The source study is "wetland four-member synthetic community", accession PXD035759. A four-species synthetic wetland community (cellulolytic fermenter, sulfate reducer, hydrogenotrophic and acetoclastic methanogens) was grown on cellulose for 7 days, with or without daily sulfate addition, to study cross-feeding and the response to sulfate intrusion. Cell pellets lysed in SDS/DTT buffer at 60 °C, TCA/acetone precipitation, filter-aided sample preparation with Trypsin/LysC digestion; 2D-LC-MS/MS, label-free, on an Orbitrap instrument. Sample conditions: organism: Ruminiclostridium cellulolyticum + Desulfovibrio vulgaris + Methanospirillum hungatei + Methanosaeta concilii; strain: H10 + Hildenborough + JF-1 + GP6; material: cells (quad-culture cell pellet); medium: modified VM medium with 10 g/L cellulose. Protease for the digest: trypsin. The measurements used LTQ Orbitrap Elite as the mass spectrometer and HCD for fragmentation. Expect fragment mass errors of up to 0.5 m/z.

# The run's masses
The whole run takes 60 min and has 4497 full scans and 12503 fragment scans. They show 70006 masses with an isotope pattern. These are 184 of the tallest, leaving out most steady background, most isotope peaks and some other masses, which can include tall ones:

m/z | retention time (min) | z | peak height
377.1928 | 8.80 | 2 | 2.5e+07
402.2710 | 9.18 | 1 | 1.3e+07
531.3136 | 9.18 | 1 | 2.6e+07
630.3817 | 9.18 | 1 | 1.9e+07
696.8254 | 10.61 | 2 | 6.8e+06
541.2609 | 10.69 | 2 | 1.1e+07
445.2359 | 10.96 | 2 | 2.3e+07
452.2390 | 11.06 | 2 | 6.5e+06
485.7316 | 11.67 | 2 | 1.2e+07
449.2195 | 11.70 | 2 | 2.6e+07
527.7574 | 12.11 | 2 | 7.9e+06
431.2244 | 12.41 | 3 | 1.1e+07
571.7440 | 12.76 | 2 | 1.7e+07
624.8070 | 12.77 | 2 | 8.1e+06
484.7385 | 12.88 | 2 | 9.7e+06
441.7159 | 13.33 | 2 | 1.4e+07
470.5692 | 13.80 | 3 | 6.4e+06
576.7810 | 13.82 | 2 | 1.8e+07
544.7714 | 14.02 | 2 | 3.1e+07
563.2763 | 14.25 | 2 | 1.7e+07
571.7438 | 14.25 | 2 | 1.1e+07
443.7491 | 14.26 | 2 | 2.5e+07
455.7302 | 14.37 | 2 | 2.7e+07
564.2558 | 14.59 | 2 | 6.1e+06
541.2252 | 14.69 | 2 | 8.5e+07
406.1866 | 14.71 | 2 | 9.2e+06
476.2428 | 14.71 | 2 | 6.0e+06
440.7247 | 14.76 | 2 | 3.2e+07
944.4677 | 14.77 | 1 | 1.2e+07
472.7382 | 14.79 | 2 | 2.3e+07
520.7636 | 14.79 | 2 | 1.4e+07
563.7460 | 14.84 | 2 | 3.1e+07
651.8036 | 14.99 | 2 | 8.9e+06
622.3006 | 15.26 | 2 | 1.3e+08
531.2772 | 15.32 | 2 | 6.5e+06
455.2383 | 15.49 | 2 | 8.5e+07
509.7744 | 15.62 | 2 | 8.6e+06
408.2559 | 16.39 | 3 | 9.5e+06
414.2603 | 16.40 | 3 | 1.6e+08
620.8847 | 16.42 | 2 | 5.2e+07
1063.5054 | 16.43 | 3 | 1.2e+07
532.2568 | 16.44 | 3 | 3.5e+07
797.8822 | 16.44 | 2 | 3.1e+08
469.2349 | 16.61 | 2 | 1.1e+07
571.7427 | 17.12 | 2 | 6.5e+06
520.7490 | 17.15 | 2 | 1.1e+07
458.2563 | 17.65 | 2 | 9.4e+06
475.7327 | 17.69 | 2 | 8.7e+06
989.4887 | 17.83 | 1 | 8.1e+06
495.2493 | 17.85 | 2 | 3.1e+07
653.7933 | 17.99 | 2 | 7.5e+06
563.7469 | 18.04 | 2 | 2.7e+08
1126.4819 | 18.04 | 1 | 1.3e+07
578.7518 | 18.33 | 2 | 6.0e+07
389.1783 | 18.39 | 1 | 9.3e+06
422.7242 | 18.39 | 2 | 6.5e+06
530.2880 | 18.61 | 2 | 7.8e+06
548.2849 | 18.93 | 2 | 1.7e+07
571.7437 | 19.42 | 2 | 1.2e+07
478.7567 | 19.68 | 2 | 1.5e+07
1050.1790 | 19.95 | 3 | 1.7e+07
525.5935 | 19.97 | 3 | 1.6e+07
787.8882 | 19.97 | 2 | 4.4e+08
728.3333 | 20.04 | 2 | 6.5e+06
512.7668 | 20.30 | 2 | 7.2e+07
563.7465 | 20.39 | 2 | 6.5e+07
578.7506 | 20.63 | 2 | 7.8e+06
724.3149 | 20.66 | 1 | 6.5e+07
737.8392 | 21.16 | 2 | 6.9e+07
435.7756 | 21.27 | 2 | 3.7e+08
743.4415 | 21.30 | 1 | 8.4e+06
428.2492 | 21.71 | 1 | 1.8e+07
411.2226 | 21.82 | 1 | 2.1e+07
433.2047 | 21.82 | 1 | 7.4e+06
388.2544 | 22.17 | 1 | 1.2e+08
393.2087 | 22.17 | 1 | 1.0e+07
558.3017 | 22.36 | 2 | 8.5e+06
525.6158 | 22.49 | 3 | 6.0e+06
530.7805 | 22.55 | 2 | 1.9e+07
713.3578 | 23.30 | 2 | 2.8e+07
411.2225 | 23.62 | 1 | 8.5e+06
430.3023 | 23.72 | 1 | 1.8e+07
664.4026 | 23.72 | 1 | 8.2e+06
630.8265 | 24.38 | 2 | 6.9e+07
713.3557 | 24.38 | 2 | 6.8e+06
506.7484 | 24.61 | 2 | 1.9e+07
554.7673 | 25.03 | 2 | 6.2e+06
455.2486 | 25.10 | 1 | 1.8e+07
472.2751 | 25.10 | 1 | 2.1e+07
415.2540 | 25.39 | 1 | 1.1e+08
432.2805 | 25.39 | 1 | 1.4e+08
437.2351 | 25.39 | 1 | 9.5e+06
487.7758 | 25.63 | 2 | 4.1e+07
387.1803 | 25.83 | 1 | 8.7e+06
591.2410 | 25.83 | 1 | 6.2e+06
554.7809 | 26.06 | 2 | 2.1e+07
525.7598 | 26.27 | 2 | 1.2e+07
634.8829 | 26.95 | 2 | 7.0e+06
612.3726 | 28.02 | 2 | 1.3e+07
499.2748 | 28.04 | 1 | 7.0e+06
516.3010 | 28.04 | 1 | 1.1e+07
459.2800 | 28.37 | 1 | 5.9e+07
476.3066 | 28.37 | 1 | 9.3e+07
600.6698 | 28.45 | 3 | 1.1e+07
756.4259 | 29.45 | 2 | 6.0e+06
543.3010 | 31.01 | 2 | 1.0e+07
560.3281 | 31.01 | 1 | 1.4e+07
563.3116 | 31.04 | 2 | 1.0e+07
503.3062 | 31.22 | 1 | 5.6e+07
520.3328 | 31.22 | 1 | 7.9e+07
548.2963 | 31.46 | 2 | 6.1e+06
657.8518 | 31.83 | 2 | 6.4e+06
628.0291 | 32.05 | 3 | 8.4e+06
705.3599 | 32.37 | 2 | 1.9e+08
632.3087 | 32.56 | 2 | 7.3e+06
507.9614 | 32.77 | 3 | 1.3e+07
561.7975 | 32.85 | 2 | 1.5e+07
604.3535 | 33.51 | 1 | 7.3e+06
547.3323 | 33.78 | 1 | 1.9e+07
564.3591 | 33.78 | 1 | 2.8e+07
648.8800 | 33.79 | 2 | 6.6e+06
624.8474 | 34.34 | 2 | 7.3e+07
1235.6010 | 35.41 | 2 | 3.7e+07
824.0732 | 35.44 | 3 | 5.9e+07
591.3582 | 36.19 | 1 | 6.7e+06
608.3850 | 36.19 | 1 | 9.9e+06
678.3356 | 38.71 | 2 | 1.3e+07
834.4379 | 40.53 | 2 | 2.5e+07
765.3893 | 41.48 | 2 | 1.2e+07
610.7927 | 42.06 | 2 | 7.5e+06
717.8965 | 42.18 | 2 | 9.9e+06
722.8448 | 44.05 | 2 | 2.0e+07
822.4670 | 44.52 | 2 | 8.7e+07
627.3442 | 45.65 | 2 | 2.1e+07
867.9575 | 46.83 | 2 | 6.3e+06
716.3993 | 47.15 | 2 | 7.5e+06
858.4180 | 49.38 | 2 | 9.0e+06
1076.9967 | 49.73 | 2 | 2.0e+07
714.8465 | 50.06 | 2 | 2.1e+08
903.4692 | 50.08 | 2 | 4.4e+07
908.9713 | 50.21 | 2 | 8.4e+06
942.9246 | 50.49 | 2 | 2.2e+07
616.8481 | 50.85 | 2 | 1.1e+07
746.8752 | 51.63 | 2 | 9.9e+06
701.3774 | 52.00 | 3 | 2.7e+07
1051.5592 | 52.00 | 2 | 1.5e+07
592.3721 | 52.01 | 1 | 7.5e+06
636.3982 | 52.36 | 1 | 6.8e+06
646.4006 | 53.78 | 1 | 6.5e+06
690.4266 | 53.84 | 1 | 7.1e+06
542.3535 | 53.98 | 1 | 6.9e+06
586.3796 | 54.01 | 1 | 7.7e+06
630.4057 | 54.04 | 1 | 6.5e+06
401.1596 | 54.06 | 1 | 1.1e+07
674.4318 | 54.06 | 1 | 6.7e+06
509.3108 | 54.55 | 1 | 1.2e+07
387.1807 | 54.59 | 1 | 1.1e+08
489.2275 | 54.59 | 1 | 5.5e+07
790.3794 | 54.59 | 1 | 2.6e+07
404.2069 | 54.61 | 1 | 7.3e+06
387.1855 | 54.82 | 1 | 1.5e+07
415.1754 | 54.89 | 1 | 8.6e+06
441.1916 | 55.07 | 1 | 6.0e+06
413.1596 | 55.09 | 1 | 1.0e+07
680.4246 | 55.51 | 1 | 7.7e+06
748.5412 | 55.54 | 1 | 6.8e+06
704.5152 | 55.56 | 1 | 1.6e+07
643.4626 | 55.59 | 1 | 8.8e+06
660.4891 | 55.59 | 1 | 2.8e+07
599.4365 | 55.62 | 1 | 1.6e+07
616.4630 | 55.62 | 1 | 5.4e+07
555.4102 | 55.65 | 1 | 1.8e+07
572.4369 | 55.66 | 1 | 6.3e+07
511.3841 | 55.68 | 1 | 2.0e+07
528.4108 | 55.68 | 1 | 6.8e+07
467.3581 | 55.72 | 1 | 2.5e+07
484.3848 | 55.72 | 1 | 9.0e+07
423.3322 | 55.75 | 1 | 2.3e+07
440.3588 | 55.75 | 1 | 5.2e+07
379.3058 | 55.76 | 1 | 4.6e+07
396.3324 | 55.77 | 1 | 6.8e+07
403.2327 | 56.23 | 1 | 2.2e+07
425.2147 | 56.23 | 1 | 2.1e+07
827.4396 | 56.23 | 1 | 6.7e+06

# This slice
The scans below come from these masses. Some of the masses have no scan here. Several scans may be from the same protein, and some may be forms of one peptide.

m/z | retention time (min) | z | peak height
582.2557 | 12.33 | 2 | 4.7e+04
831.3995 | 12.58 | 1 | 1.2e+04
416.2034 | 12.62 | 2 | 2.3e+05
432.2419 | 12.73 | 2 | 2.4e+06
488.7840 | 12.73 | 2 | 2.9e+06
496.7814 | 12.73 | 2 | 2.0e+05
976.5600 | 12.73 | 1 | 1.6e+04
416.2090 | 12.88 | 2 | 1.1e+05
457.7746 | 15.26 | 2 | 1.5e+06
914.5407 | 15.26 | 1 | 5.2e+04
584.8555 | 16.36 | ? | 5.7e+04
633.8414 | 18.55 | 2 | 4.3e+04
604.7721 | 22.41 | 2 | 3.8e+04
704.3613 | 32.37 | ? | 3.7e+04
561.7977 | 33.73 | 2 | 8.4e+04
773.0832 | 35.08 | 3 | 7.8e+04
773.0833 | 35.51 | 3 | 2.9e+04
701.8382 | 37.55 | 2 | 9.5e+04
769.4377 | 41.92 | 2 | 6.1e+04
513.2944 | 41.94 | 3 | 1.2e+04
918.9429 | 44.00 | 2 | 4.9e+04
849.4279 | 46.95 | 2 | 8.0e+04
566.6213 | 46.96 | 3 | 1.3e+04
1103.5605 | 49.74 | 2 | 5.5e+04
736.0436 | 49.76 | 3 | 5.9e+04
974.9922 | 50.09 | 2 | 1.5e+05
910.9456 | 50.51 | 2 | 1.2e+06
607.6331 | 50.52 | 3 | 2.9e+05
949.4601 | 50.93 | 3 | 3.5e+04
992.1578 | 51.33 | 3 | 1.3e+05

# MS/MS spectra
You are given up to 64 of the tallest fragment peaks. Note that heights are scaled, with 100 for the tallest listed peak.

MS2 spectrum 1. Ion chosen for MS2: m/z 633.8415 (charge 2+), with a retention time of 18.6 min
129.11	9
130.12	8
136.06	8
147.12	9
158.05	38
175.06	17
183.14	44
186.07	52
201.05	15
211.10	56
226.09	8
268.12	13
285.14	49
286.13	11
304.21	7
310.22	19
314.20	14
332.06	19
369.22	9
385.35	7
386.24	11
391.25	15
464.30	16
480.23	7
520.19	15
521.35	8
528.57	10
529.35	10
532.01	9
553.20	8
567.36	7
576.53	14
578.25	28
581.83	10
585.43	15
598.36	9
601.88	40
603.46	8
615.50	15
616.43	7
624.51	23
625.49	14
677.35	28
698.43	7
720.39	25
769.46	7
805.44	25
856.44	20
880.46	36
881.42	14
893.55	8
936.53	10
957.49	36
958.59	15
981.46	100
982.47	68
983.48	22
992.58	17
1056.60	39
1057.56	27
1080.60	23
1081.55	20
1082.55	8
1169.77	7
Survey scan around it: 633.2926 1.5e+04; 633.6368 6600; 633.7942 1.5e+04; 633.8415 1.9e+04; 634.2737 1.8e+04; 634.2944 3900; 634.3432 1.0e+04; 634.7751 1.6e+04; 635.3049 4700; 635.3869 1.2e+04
Fragment matches:
y1-H2O 129.11
y1 147.12
a2 183.14
b2 211.10
b3 310.22
y6++ 385.35
b5-H2O 480.23
y10++ 585.43
y6 769.46
y7 856.44
y8 957.49
y8 13C 958.59
b9 992.58
y9 1056.60
y9 13C 1057.56
y10 1169.77
Ranked matches: {"PLVTSAEM[Oxidation]FKK": 0.99}

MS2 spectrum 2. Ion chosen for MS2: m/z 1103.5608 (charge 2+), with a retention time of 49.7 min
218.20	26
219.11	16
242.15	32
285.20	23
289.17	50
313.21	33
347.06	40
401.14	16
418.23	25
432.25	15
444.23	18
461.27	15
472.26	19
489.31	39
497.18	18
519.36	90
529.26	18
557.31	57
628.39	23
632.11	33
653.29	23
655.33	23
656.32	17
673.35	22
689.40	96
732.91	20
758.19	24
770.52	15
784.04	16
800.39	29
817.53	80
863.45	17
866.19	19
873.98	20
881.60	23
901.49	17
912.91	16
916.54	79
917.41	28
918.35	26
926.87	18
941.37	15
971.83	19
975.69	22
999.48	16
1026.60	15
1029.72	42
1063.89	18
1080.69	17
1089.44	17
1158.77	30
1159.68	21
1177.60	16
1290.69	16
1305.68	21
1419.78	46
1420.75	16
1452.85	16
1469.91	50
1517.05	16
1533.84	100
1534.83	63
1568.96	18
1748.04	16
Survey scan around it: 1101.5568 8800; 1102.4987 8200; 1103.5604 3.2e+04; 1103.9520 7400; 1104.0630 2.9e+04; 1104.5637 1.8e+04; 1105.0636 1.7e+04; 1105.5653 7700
Fragment matches:
y2 218.20
b3 242.15
a4 285.20
y3 289.17
b4 313.21
y4-NH3 401.14
y4 418.23
a5 432.25
y5 519.36
b6-NH3 557.31
y12++ 653.29
b7-H2O 655.33
b7 673.35
y7 689.40
b8-NH3 770.52
y8-NH3 800.39
y8 817.53
y16++ 873.98
b9 901.49
y9 916.54
y9 13C 917.41
y10 1029.72
y11 1158.77
y11 13C 1159.68
b11 1177.60
b12 1290.69
y12 1305.68
y13 1419.78
y13 13C 1420.75
y14 1533.84
y14 13C 1534.83
Ranked matches: {"AIGAFNVNNM[Oxidation]EIVQGITEAAK": 0.99}

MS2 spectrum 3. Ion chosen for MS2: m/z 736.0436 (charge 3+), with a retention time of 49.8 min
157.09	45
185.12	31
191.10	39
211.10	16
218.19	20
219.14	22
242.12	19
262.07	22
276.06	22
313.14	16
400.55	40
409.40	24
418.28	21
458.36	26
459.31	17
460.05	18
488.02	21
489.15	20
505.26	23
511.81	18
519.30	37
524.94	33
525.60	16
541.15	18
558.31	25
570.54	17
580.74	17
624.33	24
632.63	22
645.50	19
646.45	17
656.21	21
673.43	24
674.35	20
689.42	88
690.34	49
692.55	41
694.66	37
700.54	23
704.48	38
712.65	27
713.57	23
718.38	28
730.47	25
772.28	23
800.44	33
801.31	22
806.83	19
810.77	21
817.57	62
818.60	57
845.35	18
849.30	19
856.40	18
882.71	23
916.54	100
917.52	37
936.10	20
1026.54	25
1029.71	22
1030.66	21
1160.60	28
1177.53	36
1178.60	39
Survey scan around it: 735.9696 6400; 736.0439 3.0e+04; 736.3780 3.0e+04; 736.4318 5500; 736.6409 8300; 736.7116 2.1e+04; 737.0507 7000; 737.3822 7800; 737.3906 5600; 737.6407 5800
Same neutral mass as scan 2, in a different charge state and at about the same time. The peaks in common include scan 2's b7, b11, y2, y4, y5, y7, y9 and y10.
Fragment matches:
a2 157.09
b2 185.12
y2 218.19
b3 242.12
b4 313.14
y8++ 409.40
y4 418.28
y5 519.30
b10++ 524.94
b7 673.43
y7 689.42
y7 13C 690.34
y8-NH3 800.44
y9 916.54
y9 13C 917.52
y10 1029.71
b11 1177.53
Ranked matches: {"AIGAFNVNNM[Oxidation]EIVQGITEAAK": 0.99}

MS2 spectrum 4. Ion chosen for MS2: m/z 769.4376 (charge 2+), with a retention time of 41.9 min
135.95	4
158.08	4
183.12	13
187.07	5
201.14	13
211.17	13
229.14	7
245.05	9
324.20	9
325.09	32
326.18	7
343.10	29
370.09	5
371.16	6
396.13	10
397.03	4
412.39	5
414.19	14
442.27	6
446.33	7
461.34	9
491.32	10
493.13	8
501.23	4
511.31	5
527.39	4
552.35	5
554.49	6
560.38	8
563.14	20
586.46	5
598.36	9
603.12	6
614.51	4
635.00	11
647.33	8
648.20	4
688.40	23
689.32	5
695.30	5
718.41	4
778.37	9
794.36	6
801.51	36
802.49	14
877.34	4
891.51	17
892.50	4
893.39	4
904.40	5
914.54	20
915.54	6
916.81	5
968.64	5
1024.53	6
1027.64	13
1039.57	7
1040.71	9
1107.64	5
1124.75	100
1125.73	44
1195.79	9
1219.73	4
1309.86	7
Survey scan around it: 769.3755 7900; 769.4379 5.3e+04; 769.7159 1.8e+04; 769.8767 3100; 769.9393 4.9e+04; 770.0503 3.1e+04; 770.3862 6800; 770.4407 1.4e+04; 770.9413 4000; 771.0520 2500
Fragment matches:
y1-NH3 158.08
a2 201.14
b2-H2O 211.17
b3-H2O 325.09
b3 343.10
b4-H2O 396.13
b4 414.19
y5 461.34
b5-H2O 493.13
b5 511.31
y6 560.38
y11++ 563.14
y12++ 598.36
y7 688.40
y7 13C 689.32
y8 801.51
y8 13C 802.49
y9 914.54
y9 13C 915.54
y10 1027.64
y11-NH3 1107.64
y11 1124.75
y11 13C 1125.73
y12 1195.79
y13 1309.86
Ranked matches: {"EVNAPLILQVSAGAR": 0.99}

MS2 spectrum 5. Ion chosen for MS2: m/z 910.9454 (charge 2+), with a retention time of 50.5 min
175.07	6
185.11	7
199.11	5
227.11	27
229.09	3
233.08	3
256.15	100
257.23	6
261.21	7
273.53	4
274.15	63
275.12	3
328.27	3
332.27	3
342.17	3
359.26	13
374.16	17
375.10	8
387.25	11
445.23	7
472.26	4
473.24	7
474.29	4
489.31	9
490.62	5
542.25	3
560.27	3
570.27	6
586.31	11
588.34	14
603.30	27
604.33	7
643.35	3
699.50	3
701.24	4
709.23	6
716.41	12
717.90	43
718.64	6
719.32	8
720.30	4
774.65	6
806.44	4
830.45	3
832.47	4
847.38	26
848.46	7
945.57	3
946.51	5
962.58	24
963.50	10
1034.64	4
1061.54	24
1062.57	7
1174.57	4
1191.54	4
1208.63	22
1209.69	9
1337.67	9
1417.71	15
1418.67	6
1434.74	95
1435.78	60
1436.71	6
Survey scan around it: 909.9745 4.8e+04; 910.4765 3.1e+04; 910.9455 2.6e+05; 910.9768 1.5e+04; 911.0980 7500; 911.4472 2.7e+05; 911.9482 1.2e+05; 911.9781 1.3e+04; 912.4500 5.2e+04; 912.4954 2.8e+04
Fragment matches:
b2 175.07
b3-H2O 256.15
y3 261.21
b3 274.15
a4 359.26
b4 387.25
y5-NH3 472.26
y5 489.31
y6-NH3 586.31
y6 603.30
y6 13C 604.33
y7 716.41
y13++ 717.90
y14++ 774.65
y8-NH3 830.45
y8 847.38
y8 13C 848.46
a9 946.51
y9 962.58
y9 13C 963.50
y10 1061.54
y10 13C 1062.57
y11-NH3 1191.54
y11 1208.63
y11 13C 1209.69
y12 1337.67
y13-NH3 1417.71
y13-NH3 13C 1418.67
y13 1434.74
y13 13C 1435.78
Ranked matches: {"SSVIPEFVDMINNNGGK": 0.99}

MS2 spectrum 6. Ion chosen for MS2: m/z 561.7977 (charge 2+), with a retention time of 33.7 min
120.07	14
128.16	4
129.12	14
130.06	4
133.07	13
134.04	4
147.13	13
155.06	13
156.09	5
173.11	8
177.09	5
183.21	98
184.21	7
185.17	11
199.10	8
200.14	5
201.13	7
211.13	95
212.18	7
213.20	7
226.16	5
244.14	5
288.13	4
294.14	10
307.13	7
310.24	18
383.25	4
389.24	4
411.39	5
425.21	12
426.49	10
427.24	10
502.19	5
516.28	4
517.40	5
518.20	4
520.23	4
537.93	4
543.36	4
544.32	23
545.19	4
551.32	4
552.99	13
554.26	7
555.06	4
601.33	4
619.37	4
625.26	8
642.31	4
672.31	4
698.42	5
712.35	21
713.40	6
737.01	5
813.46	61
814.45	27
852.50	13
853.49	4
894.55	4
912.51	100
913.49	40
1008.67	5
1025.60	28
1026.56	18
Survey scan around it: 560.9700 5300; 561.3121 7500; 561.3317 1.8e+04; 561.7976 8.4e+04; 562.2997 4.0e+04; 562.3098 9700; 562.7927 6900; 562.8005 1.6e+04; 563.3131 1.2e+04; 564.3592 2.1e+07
Relative to scan 1, this peptide measures about 144.09 Da lighter. Recurring here: scan 1's b2, b3 and y1. Moved by the same mass: that scan's y6 to 625.26 (y5 here), y7 to 712.35 (y6 here), y8 to 813.46 (y7 here), y9 to 912.51 (y8 here), y10 to 1025.60 (y9 here).
Fragment matches:
immonium F 120.07
y1-H2O 129.12
y1 147.13
a2 183.21
b2 211.13
y2 294.14
b3 310.24
a4 383.25
b4 411.39
y3 425.21
b6-H2O 551.32
precursor-H2O++ 552.99
y4 554.26
y5 625.26
b7 698.42
y6 712.35
y6 13C 713.40
y7 813.46
y7 13C 814.45
y8-H2O 894.55
y8 912.51
y8 13C 913.49
y9 1025.60
y9 13C 1026.56
Ranked matches: {"PLVTSAEMFK": 0.99}

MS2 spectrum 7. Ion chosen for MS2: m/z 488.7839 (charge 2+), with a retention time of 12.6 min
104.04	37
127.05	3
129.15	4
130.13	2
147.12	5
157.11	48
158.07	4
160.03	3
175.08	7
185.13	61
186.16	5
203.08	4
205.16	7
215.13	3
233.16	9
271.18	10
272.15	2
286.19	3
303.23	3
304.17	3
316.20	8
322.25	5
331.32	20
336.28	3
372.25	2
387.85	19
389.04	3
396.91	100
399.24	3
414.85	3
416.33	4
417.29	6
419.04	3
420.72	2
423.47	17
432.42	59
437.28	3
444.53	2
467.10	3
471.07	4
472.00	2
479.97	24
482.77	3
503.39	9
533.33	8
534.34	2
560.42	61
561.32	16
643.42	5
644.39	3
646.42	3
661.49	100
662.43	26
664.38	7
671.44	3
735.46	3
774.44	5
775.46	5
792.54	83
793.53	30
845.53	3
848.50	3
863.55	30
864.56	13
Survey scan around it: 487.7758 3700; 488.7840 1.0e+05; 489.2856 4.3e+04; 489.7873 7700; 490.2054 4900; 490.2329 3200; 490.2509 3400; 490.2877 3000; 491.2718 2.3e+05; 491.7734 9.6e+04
Fragment matches:
immonium M 104.04
y1-H2O 129.15
y1 147.12
a2 157.11
b2 185.13
y2-NH3 286.19
y2 303.23
b3 316.20
y6++ 331.32
y7-H2O++ 387.85
y7++ 396.91
y3 416.33
b4 417.29
y8-H2O++ 423.47
y8++ 432.42
precursor-H2O++ 479.97
y4 503.39
a6 533.33
y5 560.42
y6-H2O 643.42
a7 646.42
y6 661.49
y6 13C 662.43
y7-H2O 774.44
y7 792.54
y7 13C 793.53
y8-H2O 845.53
y8 863.55
y8 13C 864.56
Ranked matches: {"LAMTGSIRK": 0.99}

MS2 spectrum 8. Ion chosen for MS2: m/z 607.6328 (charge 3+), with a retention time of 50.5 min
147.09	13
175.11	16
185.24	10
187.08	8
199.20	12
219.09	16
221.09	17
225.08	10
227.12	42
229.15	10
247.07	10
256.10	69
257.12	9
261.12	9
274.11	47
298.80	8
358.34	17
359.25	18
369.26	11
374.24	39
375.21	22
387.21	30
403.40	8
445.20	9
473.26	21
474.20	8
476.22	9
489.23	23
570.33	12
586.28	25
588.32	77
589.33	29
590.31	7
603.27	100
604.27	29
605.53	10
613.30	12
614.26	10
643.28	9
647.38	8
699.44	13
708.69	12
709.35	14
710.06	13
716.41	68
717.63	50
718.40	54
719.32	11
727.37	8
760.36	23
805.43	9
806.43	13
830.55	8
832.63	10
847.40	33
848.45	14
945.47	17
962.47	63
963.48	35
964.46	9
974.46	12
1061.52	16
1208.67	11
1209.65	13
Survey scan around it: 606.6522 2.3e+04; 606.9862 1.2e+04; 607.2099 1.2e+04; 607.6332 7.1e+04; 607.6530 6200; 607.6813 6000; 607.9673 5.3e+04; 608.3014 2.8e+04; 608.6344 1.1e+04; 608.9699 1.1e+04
The same neutral mass as scan 5, at another charge and at about the same time. The peaks in common include scan 5's y3, y5, y6, y7, y8, y9, y10 and y11.
Fragment matches:
y1 147.09
b2 175.11
y2-NH3 187.08
b3-H2O 256.10
y3 261.12
b3 274.11
y4 375.21
b4 387.21
y5 489.23
y6-NH3 586.28
y6 603.27
y6 13C 604.27
b6 613.30
y7 716.41
b7 760.36
y8 847.40
y8 13C 848.45
y9 962.47
y9 13C 963.48
b9 974.46
y10 1061.52
y11 1208.67
Ranked matches: {"SSVIPEFVDMINNNGGK": 0.99}

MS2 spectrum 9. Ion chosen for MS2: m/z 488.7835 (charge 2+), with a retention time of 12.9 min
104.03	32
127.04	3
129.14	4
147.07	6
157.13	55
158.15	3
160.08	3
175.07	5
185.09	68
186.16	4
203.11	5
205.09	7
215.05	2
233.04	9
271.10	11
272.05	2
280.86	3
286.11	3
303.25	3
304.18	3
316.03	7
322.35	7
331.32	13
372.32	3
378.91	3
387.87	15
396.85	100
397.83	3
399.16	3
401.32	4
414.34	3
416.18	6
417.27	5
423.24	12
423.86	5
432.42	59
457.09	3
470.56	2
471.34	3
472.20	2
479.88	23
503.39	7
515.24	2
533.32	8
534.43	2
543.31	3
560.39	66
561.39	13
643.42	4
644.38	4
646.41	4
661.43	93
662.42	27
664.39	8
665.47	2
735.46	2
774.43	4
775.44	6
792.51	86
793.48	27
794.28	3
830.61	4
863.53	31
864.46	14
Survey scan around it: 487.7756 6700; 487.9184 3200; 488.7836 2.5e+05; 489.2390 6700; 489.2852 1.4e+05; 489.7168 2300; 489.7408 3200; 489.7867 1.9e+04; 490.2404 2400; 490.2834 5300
Same precursor as scan 7 and at about the same time. The peaks in common include scan 7's y4, y5, y6, y6++, y7, y7++, y8 and y8++.
Fragment matches:
immonium M 104.03
y1-H2O 129.14
y1 147.07
a2 157.13
b2 185.09
y2 303.25
y6++ 331.32
y7-H2O++ 387.87
y7++ 396.85
b4-H2O 399.16
b4 417.27
y8-H2O++ 423.24
y8++ 432.42
precursor-H2O++ 479.88
y4 503.39
a6 533.32
y5 560.39
y6-H2O 643.42
a7 646.41
y6 661.43
y6 13C 662.42
y7-H2O 774.43
y7-NH3 775.44
y7 792.51
y7 13C 793.48
b8 830.61
y8 863.53
y8 13C 864.46
Ranked matches: {"LAMTGSIRK": 0.99}

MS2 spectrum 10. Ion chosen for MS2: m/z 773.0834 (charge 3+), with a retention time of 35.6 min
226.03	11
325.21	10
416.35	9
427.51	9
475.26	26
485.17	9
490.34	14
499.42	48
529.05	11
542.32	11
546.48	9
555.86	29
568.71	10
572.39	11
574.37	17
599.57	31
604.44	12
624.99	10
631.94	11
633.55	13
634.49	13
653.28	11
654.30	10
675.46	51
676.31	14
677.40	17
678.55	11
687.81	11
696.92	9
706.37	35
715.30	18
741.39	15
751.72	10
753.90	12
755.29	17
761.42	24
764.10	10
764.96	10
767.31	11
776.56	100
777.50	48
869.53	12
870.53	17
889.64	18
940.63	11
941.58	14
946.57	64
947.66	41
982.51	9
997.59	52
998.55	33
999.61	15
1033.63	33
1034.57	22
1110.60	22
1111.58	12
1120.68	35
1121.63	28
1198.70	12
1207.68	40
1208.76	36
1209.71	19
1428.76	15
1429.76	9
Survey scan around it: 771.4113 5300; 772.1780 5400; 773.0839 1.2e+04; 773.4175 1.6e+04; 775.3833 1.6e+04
Fragment matches:
b3 325.21
y4 475.26
b10++ 499.42
b11++ 555.86
y5 574.37
b12++ 599.57
y12++ 604.44
y6 675.46
y6 13C 676.31
b14-H2O++ 677.40
b7 741.39
precursor-H2O+++ 767.31
y7 776.56
y7 13C 777.50
b8 869.53
y8 889.64
b9 940.63
y9 946.57
y9 13C 947.66
b10 997.59
b10 13C 998.55
y10 1033.63
y10 13C 1034.57
b11 1110.60
b11 13C 1111.58
y11 1120.68
y11 13C 1121.63
y12 1207.68
y12 13C 1208.76
b15 1428.76
b15 13C 1429.76
Ranked matches: {"KPVESLSQAGISSSGITTVNSVR": 0.99}

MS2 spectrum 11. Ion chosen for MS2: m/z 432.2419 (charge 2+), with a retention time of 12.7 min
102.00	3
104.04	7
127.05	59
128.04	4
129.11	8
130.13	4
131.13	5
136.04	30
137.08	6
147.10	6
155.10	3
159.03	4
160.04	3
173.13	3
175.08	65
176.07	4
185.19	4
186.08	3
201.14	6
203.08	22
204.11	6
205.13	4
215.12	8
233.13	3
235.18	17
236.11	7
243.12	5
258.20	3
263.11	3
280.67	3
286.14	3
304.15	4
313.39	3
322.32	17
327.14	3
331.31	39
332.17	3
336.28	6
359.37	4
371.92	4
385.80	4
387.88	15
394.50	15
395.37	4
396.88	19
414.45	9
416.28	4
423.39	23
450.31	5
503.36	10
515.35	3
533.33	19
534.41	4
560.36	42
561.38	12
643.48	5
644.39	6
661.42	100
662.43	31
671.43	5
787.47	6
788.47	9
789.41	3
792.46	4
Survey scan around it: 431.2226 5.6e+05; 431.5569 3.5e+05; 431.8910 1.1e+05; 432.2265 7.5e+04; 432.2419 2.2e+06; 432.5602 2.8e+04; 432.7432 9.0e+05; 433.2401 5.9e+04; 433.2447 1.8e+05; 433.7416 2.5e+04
Relative to scan 9, this peptide measures about 113.08 Da lighter. The two peak together, so the shorter may have broken off the longer in the ion source. The peaks in common include that scan's y1, y4, y5, y6, y6++, y7 and y7++. Shifted by that mass: scan 9's b4 to 304.15 (b3 here).
Fragment matches:
immonium M 104.04
y1-H2O 129.11
y1 147.10
a2 175.08
b2-H2O 185.19
b2 203.08
b3 304.15
y6-H2O++ 322.32
y6++ 331.31
y7-H2O++ 387.88
y7++ 396.88
y3 416.28
precursor-H2O++ 423.39
y4 503.36
a6 533.33
y5 560.36
y6-H2O 643.48
y6-NH3 644.39
y6 661.42
y6 13C 662.43
y7 792.46
Ranked matches: {"AMTGSIRK": 0.99}

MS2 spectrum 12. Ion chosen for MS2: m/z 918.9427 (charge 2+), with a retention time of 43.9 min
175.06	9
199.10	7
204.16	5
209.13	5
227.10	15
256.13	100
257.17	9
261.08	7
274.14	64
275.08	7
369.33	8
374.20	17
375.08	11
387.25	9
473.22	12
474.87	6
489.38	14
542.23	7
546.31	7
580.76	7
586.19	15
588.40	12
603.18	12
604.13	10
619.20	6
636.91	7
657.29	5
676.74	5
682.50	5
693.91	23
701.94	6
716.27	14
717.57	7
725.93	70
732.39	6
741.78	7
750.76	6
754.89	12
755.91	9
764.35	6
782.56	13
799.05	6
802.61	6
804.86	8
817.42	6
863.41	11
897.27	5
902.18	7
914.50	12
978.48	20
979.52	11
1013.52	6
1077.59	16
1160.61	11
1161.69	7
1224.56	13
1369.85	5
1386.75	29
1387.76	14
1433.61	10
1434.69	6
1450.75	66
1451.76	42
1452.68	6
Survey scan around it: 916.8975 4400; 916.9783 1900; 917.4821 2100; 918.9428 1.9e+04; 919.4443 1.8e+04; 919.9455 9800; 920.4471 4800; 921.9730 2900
Relative to scan 8, this peptide measures about 15.99 Da heavier. The peaks in common include scan 8's b2, b3, b4, y3, y5, y6 and y7. Shifted by that mass: that scan's y8 to 863.41, y9 to 978.48, y10 to 1077.59, y11 to 1224.56.
Fragment matches:
b2 175.06
y2 204.16
b3-H2O 256.13
y3 261.08
b3 274.14
b4-H2O 369.33
b4 387.25
y5 489.38
y6-NH3 586.19
y6 603.18
y7 716.27
y13++ 725.93
a7 732.39
y14++ 782.56
y8 863.41
y9 978.48
y9 13C 979.52
y10 1077.59
y11 1224.56
y13-NH3 1433.61
y13 1450.75
y13 13C 1451.76
Ranked matches: {"SSVIPEFVDM[Oxidation]INNNGGK": 0.99}

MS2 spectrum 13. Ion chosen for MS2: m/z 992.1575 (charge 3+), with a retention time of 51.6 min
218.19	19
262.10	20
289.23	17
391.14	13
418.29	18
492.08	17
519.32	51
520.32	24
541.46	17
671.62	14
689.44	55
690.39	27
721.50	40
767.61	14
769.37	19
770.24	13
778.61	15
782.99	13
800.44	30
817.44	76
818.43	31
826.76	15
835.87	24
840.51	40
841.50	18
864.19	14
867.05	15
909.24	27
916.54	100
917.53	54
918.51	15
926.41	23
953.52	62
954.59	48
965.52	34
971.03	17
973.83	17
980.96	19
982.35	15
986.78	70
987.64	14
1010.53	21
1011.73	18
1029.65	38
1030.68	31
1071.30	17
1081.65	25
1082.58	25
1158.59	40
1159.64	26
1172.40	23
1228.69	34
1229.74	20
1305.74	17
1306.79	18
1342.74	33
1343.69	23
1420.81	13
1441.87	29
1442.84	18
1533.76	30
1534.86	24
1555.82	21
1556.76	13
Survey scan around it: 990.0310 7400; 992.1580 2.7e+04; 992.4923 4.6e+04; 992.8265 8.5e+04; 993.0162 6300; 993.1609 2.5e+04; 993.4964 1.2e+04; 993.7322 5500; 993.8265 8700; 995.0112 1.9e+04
Compared with scan 3, the neutral mass is about 768.34 Da heavier. Shared peaks include scan 3's y2, y4, y5, y7, y9 and y10. Shifted by that mass, divided by the ion's charge: scan 3's b2 to 953.52 (b9 here), b3 to 1010.53 (b10 here), b4 to 1081.65 (b11 here), b7 to 1441.87 (b14 here), b10++ to 909.24 (b17++ here).
Fragment matches:
y2 218.19
y3 289.23
y4 418.29
y5 519.32
y5 13C 520.32
b11++ 541.46
y7 689.44
y7 13C 690.39
b14++ 721.50
y14++ 767.61
b7 769.37
b15++ 778.61
y8-NH3 800.44
y8 817.44
y8 13C 818.43
b16++ 835.87
b8 840.51
b8 13C 841.50
b17++ 909.24
y9 916.54
y9 13C 917.53
b9 953.52
b9 13C 954.59
b18++ 973.83
b10 1010.53
y10 1029.65
y10 13C 1030.68
b11 1081.65
y11 1158.59
y11 13C 1159.64
b22++ 1172.40
b12 or b23++ 1228.69
y12 1305.74
y25++ 1306.79
b13 1342.74
b14 1441.87
b14 13C 1442.84
y14 1533.76
y14 13C 1534.86
b15 1555.82
b15 13C 1556.76
Ranked matches: {"KAYEGGYAIGAFNVNNM[Oxidation]EIVQGITEAAK": 0.99}

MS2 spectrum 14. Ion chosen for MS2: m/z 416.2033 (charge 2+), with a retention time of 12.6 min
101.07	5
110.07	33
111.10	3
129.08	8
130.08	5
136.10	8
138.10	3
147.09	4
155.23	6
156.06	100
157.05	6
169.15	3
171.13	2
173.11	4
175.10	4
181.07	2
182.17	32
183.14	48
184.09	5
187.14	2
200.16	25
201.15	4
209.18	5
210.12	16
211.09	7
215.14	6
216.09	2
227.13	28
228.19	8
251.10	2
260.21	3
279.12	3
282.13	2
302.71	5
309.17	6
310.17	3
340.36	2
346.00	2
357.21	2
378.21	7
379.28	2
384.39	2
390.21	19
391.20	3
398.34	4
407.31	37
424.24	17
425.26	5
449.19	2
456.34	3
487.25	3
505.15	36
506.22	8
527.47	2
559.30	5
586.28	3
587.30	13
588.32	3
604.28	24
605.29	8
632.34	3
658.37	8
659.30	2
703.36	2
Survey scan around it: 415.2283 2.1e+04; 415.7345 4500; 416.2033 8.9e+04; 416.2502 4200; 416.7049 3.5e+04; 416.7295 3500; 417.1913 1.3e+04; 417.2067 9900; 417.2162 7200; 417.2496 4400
Fragment matches:
a1 101.07
immonium H 110.07
immonium Y 136.10
y1-H2O 138.10
y1 156.06
a2 200.16
b2-H2O 210.12
y2 227.13
b2 228.19
b3-H2O 309.17
y3 390.21
y3 13C 391.20
precursor-H2O++ 407.31
b4-H2O 424.24
y4-H2O 487.25
y4 505.15
y4 13C 506.22
y5-H2O 586.28
b5-H2O 587.30
y5 604.28
b6-H2O 658.37
y6 703.36
Ranked matches: {"QVVDYAH": 0.99}

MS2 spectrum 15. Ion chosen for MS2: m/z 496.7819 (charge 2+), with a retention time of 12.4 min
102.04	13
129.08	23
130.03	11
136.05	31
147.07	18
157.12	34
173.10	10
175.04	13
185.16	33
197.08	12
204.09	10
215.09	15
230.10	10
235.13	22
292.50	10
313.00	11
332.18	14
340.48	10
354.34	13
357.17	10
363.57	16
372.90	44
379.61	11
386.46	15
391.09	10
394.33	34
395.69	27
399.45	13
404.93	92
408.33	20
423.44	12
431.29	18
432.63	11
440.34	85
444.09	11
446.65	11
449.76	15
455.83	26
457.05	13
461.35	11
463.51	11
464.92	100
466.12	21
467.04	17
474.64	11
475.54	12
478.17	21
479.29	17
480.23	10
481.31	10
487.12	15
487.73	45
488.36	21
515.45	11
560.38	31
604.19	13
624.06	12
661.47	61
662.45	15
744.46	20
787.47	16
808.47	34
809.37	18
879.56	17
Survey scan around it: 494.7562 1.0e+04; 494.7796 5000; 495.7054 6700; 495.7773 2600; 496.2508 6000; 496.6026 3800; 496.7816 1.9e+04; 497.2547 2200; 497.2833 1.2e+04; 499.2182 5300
Relative to scan 7, the neutral mass is about 16.00 Da heavier. The peaks in common include scan 7's b2, y1, y5 and y6. Moved by the same mass, divided by the ion's charge: that scan's b3 to 332.18, y7 to 808.47, y7++ to 404.93, y8 to 879.56, y8++ to 440.34.
Fragment matches:
y1-H2O 129.08
y1 147.07
a2 157.12
b2 185.16
b3 332.18
y7++ 404.93
y8++ 440.34
precursor-H2O++ 487.73
y5 560.38
y6 661.47
y6 13C 662.45
y7 808.47
y7 13C 809.37
y8 879.56
Ranked matches: {"LAM[Oxidation]TGSIRK": 0.98}

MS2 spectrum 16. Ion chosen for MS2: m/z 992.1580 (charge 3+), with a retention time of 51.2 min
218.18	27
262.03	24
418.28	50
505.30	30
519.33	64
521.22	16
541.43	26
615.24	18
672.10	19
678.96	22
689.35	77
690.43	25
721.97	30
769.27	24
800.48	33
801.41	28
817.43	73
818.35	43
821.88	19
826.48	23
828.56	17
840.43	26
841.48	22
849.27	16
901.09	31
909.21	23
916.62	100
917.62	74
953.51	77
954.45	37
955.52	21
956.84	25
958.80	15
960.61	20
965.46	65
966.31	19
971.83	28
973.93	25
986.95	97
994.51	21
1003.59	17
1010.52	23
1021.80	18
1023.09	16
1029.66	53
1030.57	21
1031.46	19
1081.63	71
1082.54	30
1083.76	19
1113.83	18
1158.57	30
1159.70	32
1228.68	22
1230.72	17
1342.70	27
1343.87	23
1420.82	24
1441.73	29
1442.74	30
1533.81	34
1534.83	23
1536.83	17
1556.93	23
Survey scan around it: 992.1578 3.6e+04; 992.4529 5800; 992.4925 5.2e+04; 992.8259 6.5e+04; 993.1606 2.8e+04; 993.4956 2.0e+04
The same precursor as scan 13 and at about the same time. Recurring here: scan 13's y4, y5, y7, y8, y9, y10, y11 and y14.
Fragment matches:
y2 218.18
y4 418.28
y5 519.33
b11++ 541.43
b13++ 672.10
y7 689.35
y7 13C 690.43
b7 or b15-H2O++ 769.27
y8-NH3 800.48
y8 817.43
y8 13C 818.35
b16-H2O++ 826.48
b8 840.43
b17++ 909.21
y9 916.62
y9 13C 917.62
b9 953.51
b9 13C 954.45
b18++ or y18-H2O++ 973.93
b10 1010.52
y10 1029.66
y10 13C 1030.57
b11 1081.63
b11 13C 1082.54
y11 1158.57
b12 or b23++ 1228.68
b13 1342.70
b14 1441.73
b14 13C 1442.74
y14 1533.81
y14 13C 1534.83
Ranked matches: {"KAYEGGYAIGAFNVNNM[Oxidation]EIVQGITEAAK": 0.99}

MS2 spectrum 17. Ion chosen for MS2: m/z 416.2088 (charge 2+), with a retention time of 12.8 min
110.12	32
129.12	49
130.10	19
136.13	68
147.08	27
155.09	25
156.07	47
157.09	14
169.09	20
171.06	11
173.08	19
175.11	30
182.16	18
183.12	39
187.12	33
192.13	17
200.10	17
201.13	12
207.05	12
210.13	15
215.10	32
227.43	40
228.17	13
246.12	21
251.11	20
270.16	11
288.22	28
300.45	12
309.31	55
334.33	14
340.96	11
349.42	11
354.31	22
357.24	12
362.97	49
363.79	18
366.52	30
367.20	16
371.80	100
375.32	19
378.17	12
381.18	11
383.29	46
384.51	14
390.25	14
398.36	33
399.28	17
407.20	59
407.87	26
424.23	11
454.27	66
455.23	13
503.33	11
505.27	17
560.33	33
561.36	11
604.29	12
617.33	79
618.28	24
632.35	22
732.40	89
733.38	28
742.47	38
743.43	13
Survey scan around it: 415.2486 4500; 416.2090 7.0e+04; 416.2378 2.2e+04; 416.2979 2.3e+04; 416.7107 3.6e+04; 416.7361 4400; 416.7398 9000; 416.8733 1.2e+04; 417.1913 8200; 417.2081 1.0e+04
Fragment matches:
immonium H 110.12
immonium Y 136.13
y1 175.11
a2 187.12
b2 215.10
y2-H2O 228.17
y2 246.12
y5++ 309.31
b3 378.17
y3 383.29
precursor-H2O++ 407.20
y4 454.27
y4 13C 455.23
y5 617.33
y5 13C 618.28
y6 732.40
y6 13C 733.38
Ranked matches: {"VDYAHAR": 0.99}

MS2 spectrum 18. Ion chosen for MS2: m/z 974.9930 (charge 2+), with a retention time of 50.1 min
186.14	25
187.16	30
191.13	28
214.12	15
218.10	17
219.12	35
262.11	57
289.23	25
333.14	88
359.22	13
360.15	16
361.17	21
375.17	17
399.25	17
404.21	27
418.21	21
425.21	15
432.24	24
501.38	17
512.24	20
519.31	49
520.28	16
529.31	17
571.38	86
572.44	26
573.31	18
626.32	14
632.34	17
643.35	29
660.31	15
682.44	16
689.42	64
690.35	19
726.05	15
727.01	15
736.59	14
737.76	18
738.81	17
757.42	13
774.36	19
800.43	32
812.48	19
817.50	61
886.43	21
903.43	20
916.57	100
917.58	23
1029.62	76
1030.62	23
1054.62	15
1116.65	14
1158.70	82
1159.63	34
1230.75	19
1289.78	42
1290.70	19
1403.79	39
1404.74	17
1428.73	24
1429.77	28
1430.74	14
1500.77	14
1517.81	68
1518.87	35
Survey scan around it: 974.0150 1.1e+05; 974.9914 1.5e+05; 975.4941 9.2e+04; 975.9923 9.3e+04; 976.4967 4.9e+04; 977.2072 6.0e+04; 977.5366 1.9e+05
Relative to scan 2, the neutral mass is about 257.14 Da lighter. The peaks in common include that scan's y3, y4, y5, y7, y8, y9, y10 and y11.
Fragment matches:
a2 191.13
y2 218.10
b2 219.12
y3 289.23
b3 333.14
a4 404.21
y4 418.21
b4 432.24
y5-H2O 501.38
y5 519.31
y5 13C 520.28
b5-NH3 529.31
y6 or a6 632.34
b6-NH3 643.35
b6 660.31
y7 689.42
y7 13C 690.35
b7-NH3 774.36
y8 817.50
b8-NH3 903.43
y9 916.57
y9 13C 917.58
y10 1029.62
y10 13C 1030.62
y11 1158.70
y11 13C 1159.63
y12 1289.78
y12 13C 1290.70
y13 1403.79
y13 13C 1404.74
y14-NH3 1500.77
y14 1517.81
y14 13C 1518.87
Ranked matches: {"AFNVNNMEIVQGITEAAK": 0.99}

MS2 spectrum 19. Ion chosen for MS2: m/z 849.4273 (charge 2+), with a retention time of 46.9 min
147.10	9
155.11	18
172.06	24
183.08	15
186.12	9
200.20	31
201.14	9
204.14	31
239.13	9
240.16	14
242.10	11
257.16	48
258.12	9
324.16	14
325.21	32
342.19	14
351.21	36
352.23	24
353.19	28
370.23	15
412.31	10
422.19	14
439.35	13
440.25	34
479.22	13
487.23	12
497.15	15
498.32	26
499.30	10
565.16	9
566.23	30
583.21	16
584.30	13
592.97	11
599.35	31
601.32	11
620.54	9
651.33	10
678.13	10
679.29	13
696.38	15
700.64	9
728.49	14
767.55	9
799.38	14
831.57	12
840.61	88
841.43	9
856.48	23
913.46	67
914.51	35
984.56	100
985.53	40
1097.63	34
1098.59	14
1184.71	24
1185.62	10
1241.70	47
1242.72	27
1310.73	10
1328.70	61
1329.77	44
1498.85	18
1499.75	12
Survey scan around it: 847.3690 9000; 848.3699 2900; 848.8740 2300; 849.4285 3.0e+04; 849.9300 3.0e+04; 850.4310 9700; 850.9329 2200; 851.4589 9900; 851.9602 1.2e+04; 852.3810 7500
Fragment matches:
y1 147.10
a2 172.06
b2-NH3 183.08
y2-H2O 186.12
b2 200.20
y2 204.14
b3-H2O 239.13
b3-NH3 240.16
b3 257.16
a4 342.19
y3 351.21
b4-NH3 353.19
b4 370.23
b5-H2O 439.35
b5-NH3 440.25
y4 498.32
y4 13C 499.30
y12++ 592.97
y5 599.35
b7 601.32
b8-H2O 696.38
y6 728.49
b9-H2O 767.55
y7 799.38
precursor-H2O++ 840.61
y8 856.48
y9 913.46
y9 13C 914.51
y10 984.56
y10 13C 985.53
y11 1097.63
y11 13C 1098.59
y12 1184.71
y12 13C 1185.62
y13 1241.70
y13 13C 1242.72
y14-H2O 1310.73
y14 1328.70
y14 13C 1329.77
y16 1498.85
y16 13C 1499.75
Ranked matches: {"QAGLSGSIAGGAETFFGK": 0.99}

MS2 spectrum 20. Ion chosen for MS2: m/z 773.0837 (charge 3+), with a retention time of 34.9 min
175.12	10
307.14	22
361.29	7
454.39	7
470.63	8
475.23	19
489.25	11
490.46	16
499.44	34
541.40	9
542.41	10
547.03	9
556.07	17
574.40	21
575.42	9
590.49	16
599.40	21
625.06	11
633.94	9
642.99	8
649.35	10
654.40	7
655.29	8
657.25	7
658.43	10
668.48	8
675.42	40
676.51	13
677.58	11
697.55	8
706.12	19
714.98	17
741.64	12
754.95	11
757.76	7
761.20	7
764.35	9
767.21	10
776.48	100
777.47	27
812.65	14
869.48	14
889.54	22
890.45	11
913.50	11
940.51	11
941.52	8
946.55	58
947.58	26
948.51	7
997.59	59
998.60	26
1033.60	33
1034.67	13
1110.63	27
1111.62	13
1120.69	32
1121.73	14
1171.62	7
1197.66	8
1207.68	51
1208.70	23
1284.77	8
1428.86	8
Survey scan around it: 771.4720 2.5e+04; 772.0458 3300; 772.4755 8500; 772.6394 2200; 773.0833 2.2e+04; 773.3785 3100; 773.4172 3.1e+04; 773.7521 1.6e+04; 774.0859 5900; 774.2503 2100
The same precursor as scan 10. Recurring here: scan 10's y5, y6, y7, y8, y9, y10, y11 and y12.
Fragment matches:
y1 175.12
y3 361.29
b4 454.39
y4 475.23
b10++ 499.44
b5 541.40
b11-H2O++ 547.03
b11++ 556.07
y5 574.40
y5 13C 575.42
b12-H2O++ 590.49
b12++ 599.40
b13-H2O++ 633.94
b13++ 642.99
b6 654.40
y6-NH3 658.43
y6 675.42
y6 13C 676.51
b15-H2O++ 706.12
b15++ 714.98
precursor-H2O+++ 767.21
y7 776.48
y7 13C 777.47
b8 869.48
y8 889.54
y8 13C 890.45
b9 940.51
b9 13C 941.52
y9 946.55
y9 13C 947.58
b10 997.59
b10 13C 998.60
y10 1033.60
y10 13C 1034.67
b11 1110.63
b11 13C 1111.62
y11 1120.69
y11 13C 1121.73
b12 1197.66
y12 1207.68
y12 13C 1208.70
b13 1284.77
b15 1428.86
Ranked matches: {"KPVESLSQAGISSSGITTVNSVR": 0.99}

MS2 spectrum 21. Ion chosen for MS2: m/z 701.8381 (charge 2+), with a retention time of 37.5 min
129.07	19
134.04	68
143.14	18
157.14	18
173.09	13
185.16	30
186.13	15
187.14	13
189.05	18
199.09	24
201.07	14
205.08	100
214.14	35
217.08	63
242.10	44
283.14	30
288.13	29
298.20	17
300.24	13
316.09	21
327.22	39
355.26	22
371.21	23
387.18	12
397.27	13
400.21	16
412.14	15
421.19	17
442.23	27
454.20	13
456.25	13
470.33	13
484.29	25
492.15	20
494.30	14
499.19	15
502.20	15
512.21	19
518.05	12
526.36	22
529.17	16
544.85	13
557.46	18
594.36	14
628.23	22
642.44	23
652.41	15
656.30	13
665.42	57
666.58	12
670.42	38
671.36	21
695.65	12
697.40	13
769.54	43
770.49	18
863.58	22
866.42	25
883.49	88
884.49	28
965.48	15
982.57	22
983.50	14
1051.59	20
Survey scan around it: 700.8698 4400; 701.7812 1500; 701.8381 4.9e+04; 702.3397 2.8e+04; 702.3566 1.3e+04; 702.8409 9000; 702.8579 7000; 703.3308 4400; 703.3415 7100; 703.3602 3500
Fragment matches:
y1 134.04
a2 157.14
b2 185.16
y2 205.08
a3 214.14
b3 242.10
y3-H2O 316.09
a4 327.22
b4 355.26
y4 421.19
a5 456.25
b5 484.29
y5-H2O 502.20
b7-H2O 652.41
b7 670.42
b7 13C 671.36
b8 769.54
b8 13C 770.49
b9-NH3 866.42
b9 883.49
b9 13C 884.49
b10-NH3 965.48
b10 982.57
b10 13C 983.50
b11-H2O 1051.59
Ranked matches: {"LAGIEDAVNVSEAD": 0.99}

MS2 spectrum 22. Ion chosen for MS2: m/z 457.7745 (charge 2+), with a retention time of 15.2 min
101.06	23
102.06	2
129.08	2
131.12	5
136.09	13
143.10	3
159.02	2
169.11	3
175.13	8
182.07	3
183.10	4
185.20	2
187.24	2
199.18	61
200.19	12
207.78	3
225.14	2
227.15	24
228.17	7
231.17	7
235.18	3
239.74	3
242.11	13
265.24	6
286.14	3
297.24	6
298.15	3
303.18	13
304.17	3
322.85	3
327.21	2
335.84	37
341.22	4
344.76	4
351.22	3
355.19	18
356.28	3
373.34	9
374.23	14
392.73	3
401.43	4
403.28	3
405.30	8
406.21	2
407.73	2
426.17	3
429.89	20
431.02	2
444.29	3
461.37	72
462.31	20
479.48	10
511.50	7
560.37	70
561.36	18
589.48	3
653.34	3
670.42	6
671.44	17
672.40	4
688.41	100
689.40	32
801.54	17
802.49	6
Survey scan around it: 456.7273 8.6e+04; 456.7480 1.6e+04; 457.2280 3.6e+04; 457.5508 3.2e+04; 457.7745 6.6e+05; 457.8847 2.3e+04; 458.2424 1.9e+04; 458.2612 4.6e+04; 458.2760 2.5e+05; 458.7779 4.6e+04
Against scan 4, this peptide measures about 623.33 Da lighter. Recurring here: that scan's y5, y6, y7 and y8.
Fragment matches:
y1 175.13
a2 199.18
b2 227.15
y5++ 231.17
y3-NH3 286.14
y3 303.18
a3 327.21
y7-H2O++ 335.84
y7++ 344.76
b3 355.19
b3 13C 356.28
y4 374.23
y5-NH3 444.29
y5 461.37
y5 13C 462.31
y6 560.37
y6 13C 561.36
y7-H2O 670.42
y7-NH3 671.44
y7-NH3 13C 672.40
y7 688.41
y7 13C 689.40
y8 801.54
y8 13C 802.49
Ranked matches: {"ILQVSAGAR": 0.99}

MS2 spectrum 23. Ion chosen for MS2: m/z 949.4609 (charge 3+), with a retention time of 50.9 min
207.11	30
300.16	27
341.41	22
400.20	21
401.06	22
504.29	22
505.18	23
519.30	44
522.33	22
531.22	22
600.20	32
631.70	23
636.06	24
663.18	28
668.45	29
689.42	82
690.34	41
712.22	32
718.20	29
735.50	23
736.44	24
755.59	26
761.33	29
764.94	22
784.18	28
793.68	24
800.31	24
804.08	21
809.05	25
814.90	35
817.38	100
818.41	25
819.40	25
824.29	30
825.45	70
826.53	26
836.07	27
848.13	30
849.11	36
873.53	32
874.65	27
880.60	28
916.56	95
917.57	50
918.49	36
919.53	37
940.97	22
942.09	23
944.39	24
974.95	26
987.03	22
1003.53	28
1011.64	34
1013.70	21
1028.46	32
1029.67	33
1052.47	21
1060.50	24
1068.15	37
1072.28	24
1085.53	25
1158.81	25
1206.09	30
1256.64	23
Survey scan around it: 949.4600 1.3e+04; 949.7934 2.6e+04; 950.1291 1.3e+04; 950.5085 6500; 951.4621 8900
Against scan 13, this peptide measures about 128.09 Da lighter. Shared peaks include scan 13's y5, y7, y8, y9, y10 and y11. Moved by the same mass: scan 13's b8 to 712.22 (b7 here), b9 to 825.45 (b8 here).
Fragment matches:
a2 207.11
y5 519.30
y7 689.42
y7 13C 690.34
b7 712.22
y8 817.38
y8 13C 818.41
b8 825.45
b8 13C 826.53
b16-H2O++ 836.07
y9 916.56
y9 13C 917.57
y19++ 1011.64
y10 1029.67
y20++ 1068.15
y11 1158.81
b23-H2O++ 1206.09
Ranked matches: {"AYEGGYAIGAFNVNNM[Oxidation]EIVQGITEAAK": 0.90}

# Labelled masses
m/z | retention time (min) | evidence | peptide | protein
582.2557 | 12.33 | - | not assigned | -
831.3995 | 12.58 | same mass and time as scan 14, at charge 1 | QVVDYAH | Fructose-bisphosphate aldolase (B8I4R0)
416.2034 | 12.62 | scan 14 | QVVDYAH | Fructose-bisphosphate aldolase (B8I4R0)
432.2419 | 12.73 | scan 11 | AMTGSIRK | Fructose-bisphosphate aldolase (B8I4R0)
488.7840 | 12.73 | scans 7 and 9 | LAMTGSIRK | Fructose-bisphosphate aldolase (B8I4R0)
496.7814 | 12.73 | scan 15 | LAM[Oxidation]TGSIRK | Fructose-bisphosphate aldolase (B8I4R0)
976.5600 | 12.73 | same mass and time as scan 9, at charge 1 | LAMTGSIRK | Fructose-bisphosphate aldolase (B8I4R0)
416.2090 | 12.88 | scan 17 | VDYAHAR | Fructose-bisphosphate aldolase (B8I4R0)
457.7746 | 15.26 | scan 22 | ILQVSAGAR | Fructose-bisphosphate aldolase (B8I4R0)
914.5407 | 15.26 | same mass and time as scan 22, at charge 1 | ILQVSAGAR | Fructose-bisphosphate aldolase (B8I4R0)
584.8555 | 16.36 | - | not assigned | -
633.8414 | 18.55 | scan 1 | PLVTSAEM[Oxidation]FKK | Fructose-bisphosphate aldolase (B8I4R0)
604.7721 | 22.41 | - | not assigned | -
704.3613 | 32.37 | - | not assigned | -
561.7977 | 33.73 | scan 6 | PLVTSAEMFK | Fructose-bisphosphate aldolase (B8I4R0)
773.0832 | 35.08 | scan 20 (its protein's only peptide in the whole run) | KPVESLSQAGISSSGITTVNSVR | ddl (rests on one peptide)
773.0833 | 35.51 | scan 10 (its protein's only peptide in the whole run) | KPVESLSQAGISSSGITTVNSVR | ddl (rests on one peptide)
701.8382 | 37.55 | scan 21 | LAGIEDAVNVSEAD | Fructose-bisphosphate aldolase (B8I4R0)
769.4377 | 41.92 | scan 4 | EVNAPLILQVSAGAR | Fructose-bisphosphate aldolase (B8I4R0)
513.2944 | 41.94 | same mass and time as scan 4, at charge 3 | EVNAPLILQVSAGAR | Fructose-bisphosphate aldolase (B8I4R0)
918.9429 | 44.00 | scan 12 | SSVIPEFVDM[Oxidation]INNNGGK | Fructose-bisphosphate aldolase (B8I4R0)
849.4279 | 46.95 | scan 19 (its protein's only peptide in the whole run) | QAGLSGSIAGGAETFFGK | Protein-export membrane protein SecG (B8I4U0) (rests on one peptide)
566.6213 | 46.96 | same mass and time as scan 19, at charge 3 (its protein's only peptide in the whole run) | QAGLSGSIAGGAETFFGK | Protein-export membrane protein SecG (B8I4U0) (rests on one peptide)
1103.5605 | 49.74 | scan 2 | AIGAFNVNNM[Oxidation]EIVQGITEAAK | Fructose-bisphosphate aldolase (B8I4R0)
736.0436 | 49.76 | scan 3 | AIGAFNVNNM[Oxidation]EIVQGITEAAK | Fructose-bisphosphate aldolase (B8I4R0)
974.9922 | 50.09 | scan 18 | AFNVNNMEIVQGITEAAK | Fructose-bisphosphate aldolase (B8I4R0)
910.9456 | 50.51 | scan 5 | SSVIPEFVDMINNNGGK | Fructose-bisphosphate aldolase (B8I4R0)
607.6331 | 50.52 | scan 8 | SSVIPEFVDMINNNGGK | Fructose-bisphosphate aldolase (B8I4R0)
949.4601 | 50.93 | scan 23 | AYEGGYAIGAFNVNNM[Oxidation]EIVQGITEAAK | Fructose-bisphosphate aldolase (B8I4R0)
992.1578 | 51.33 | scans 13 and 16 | KAYEGGYAIGAFNVNNM[Oxidation]EIVQGITEAAK | Fructose-bisphosphate aldolase (B8I4R0)

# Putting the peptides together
- Scans 1, 2, 3, 4, 5, 6, 7, 8, 9, 11, 12, 13, 14, 15, 16, 17, 18, 21, 22 and 23: 14 peptides of Fructose-bisphosphate aldolase (Ccel_2222, B8I4R0). These scans cover residues 2-54, 119-127, 138-151, 216-232 and 263-271 of its 311 residues.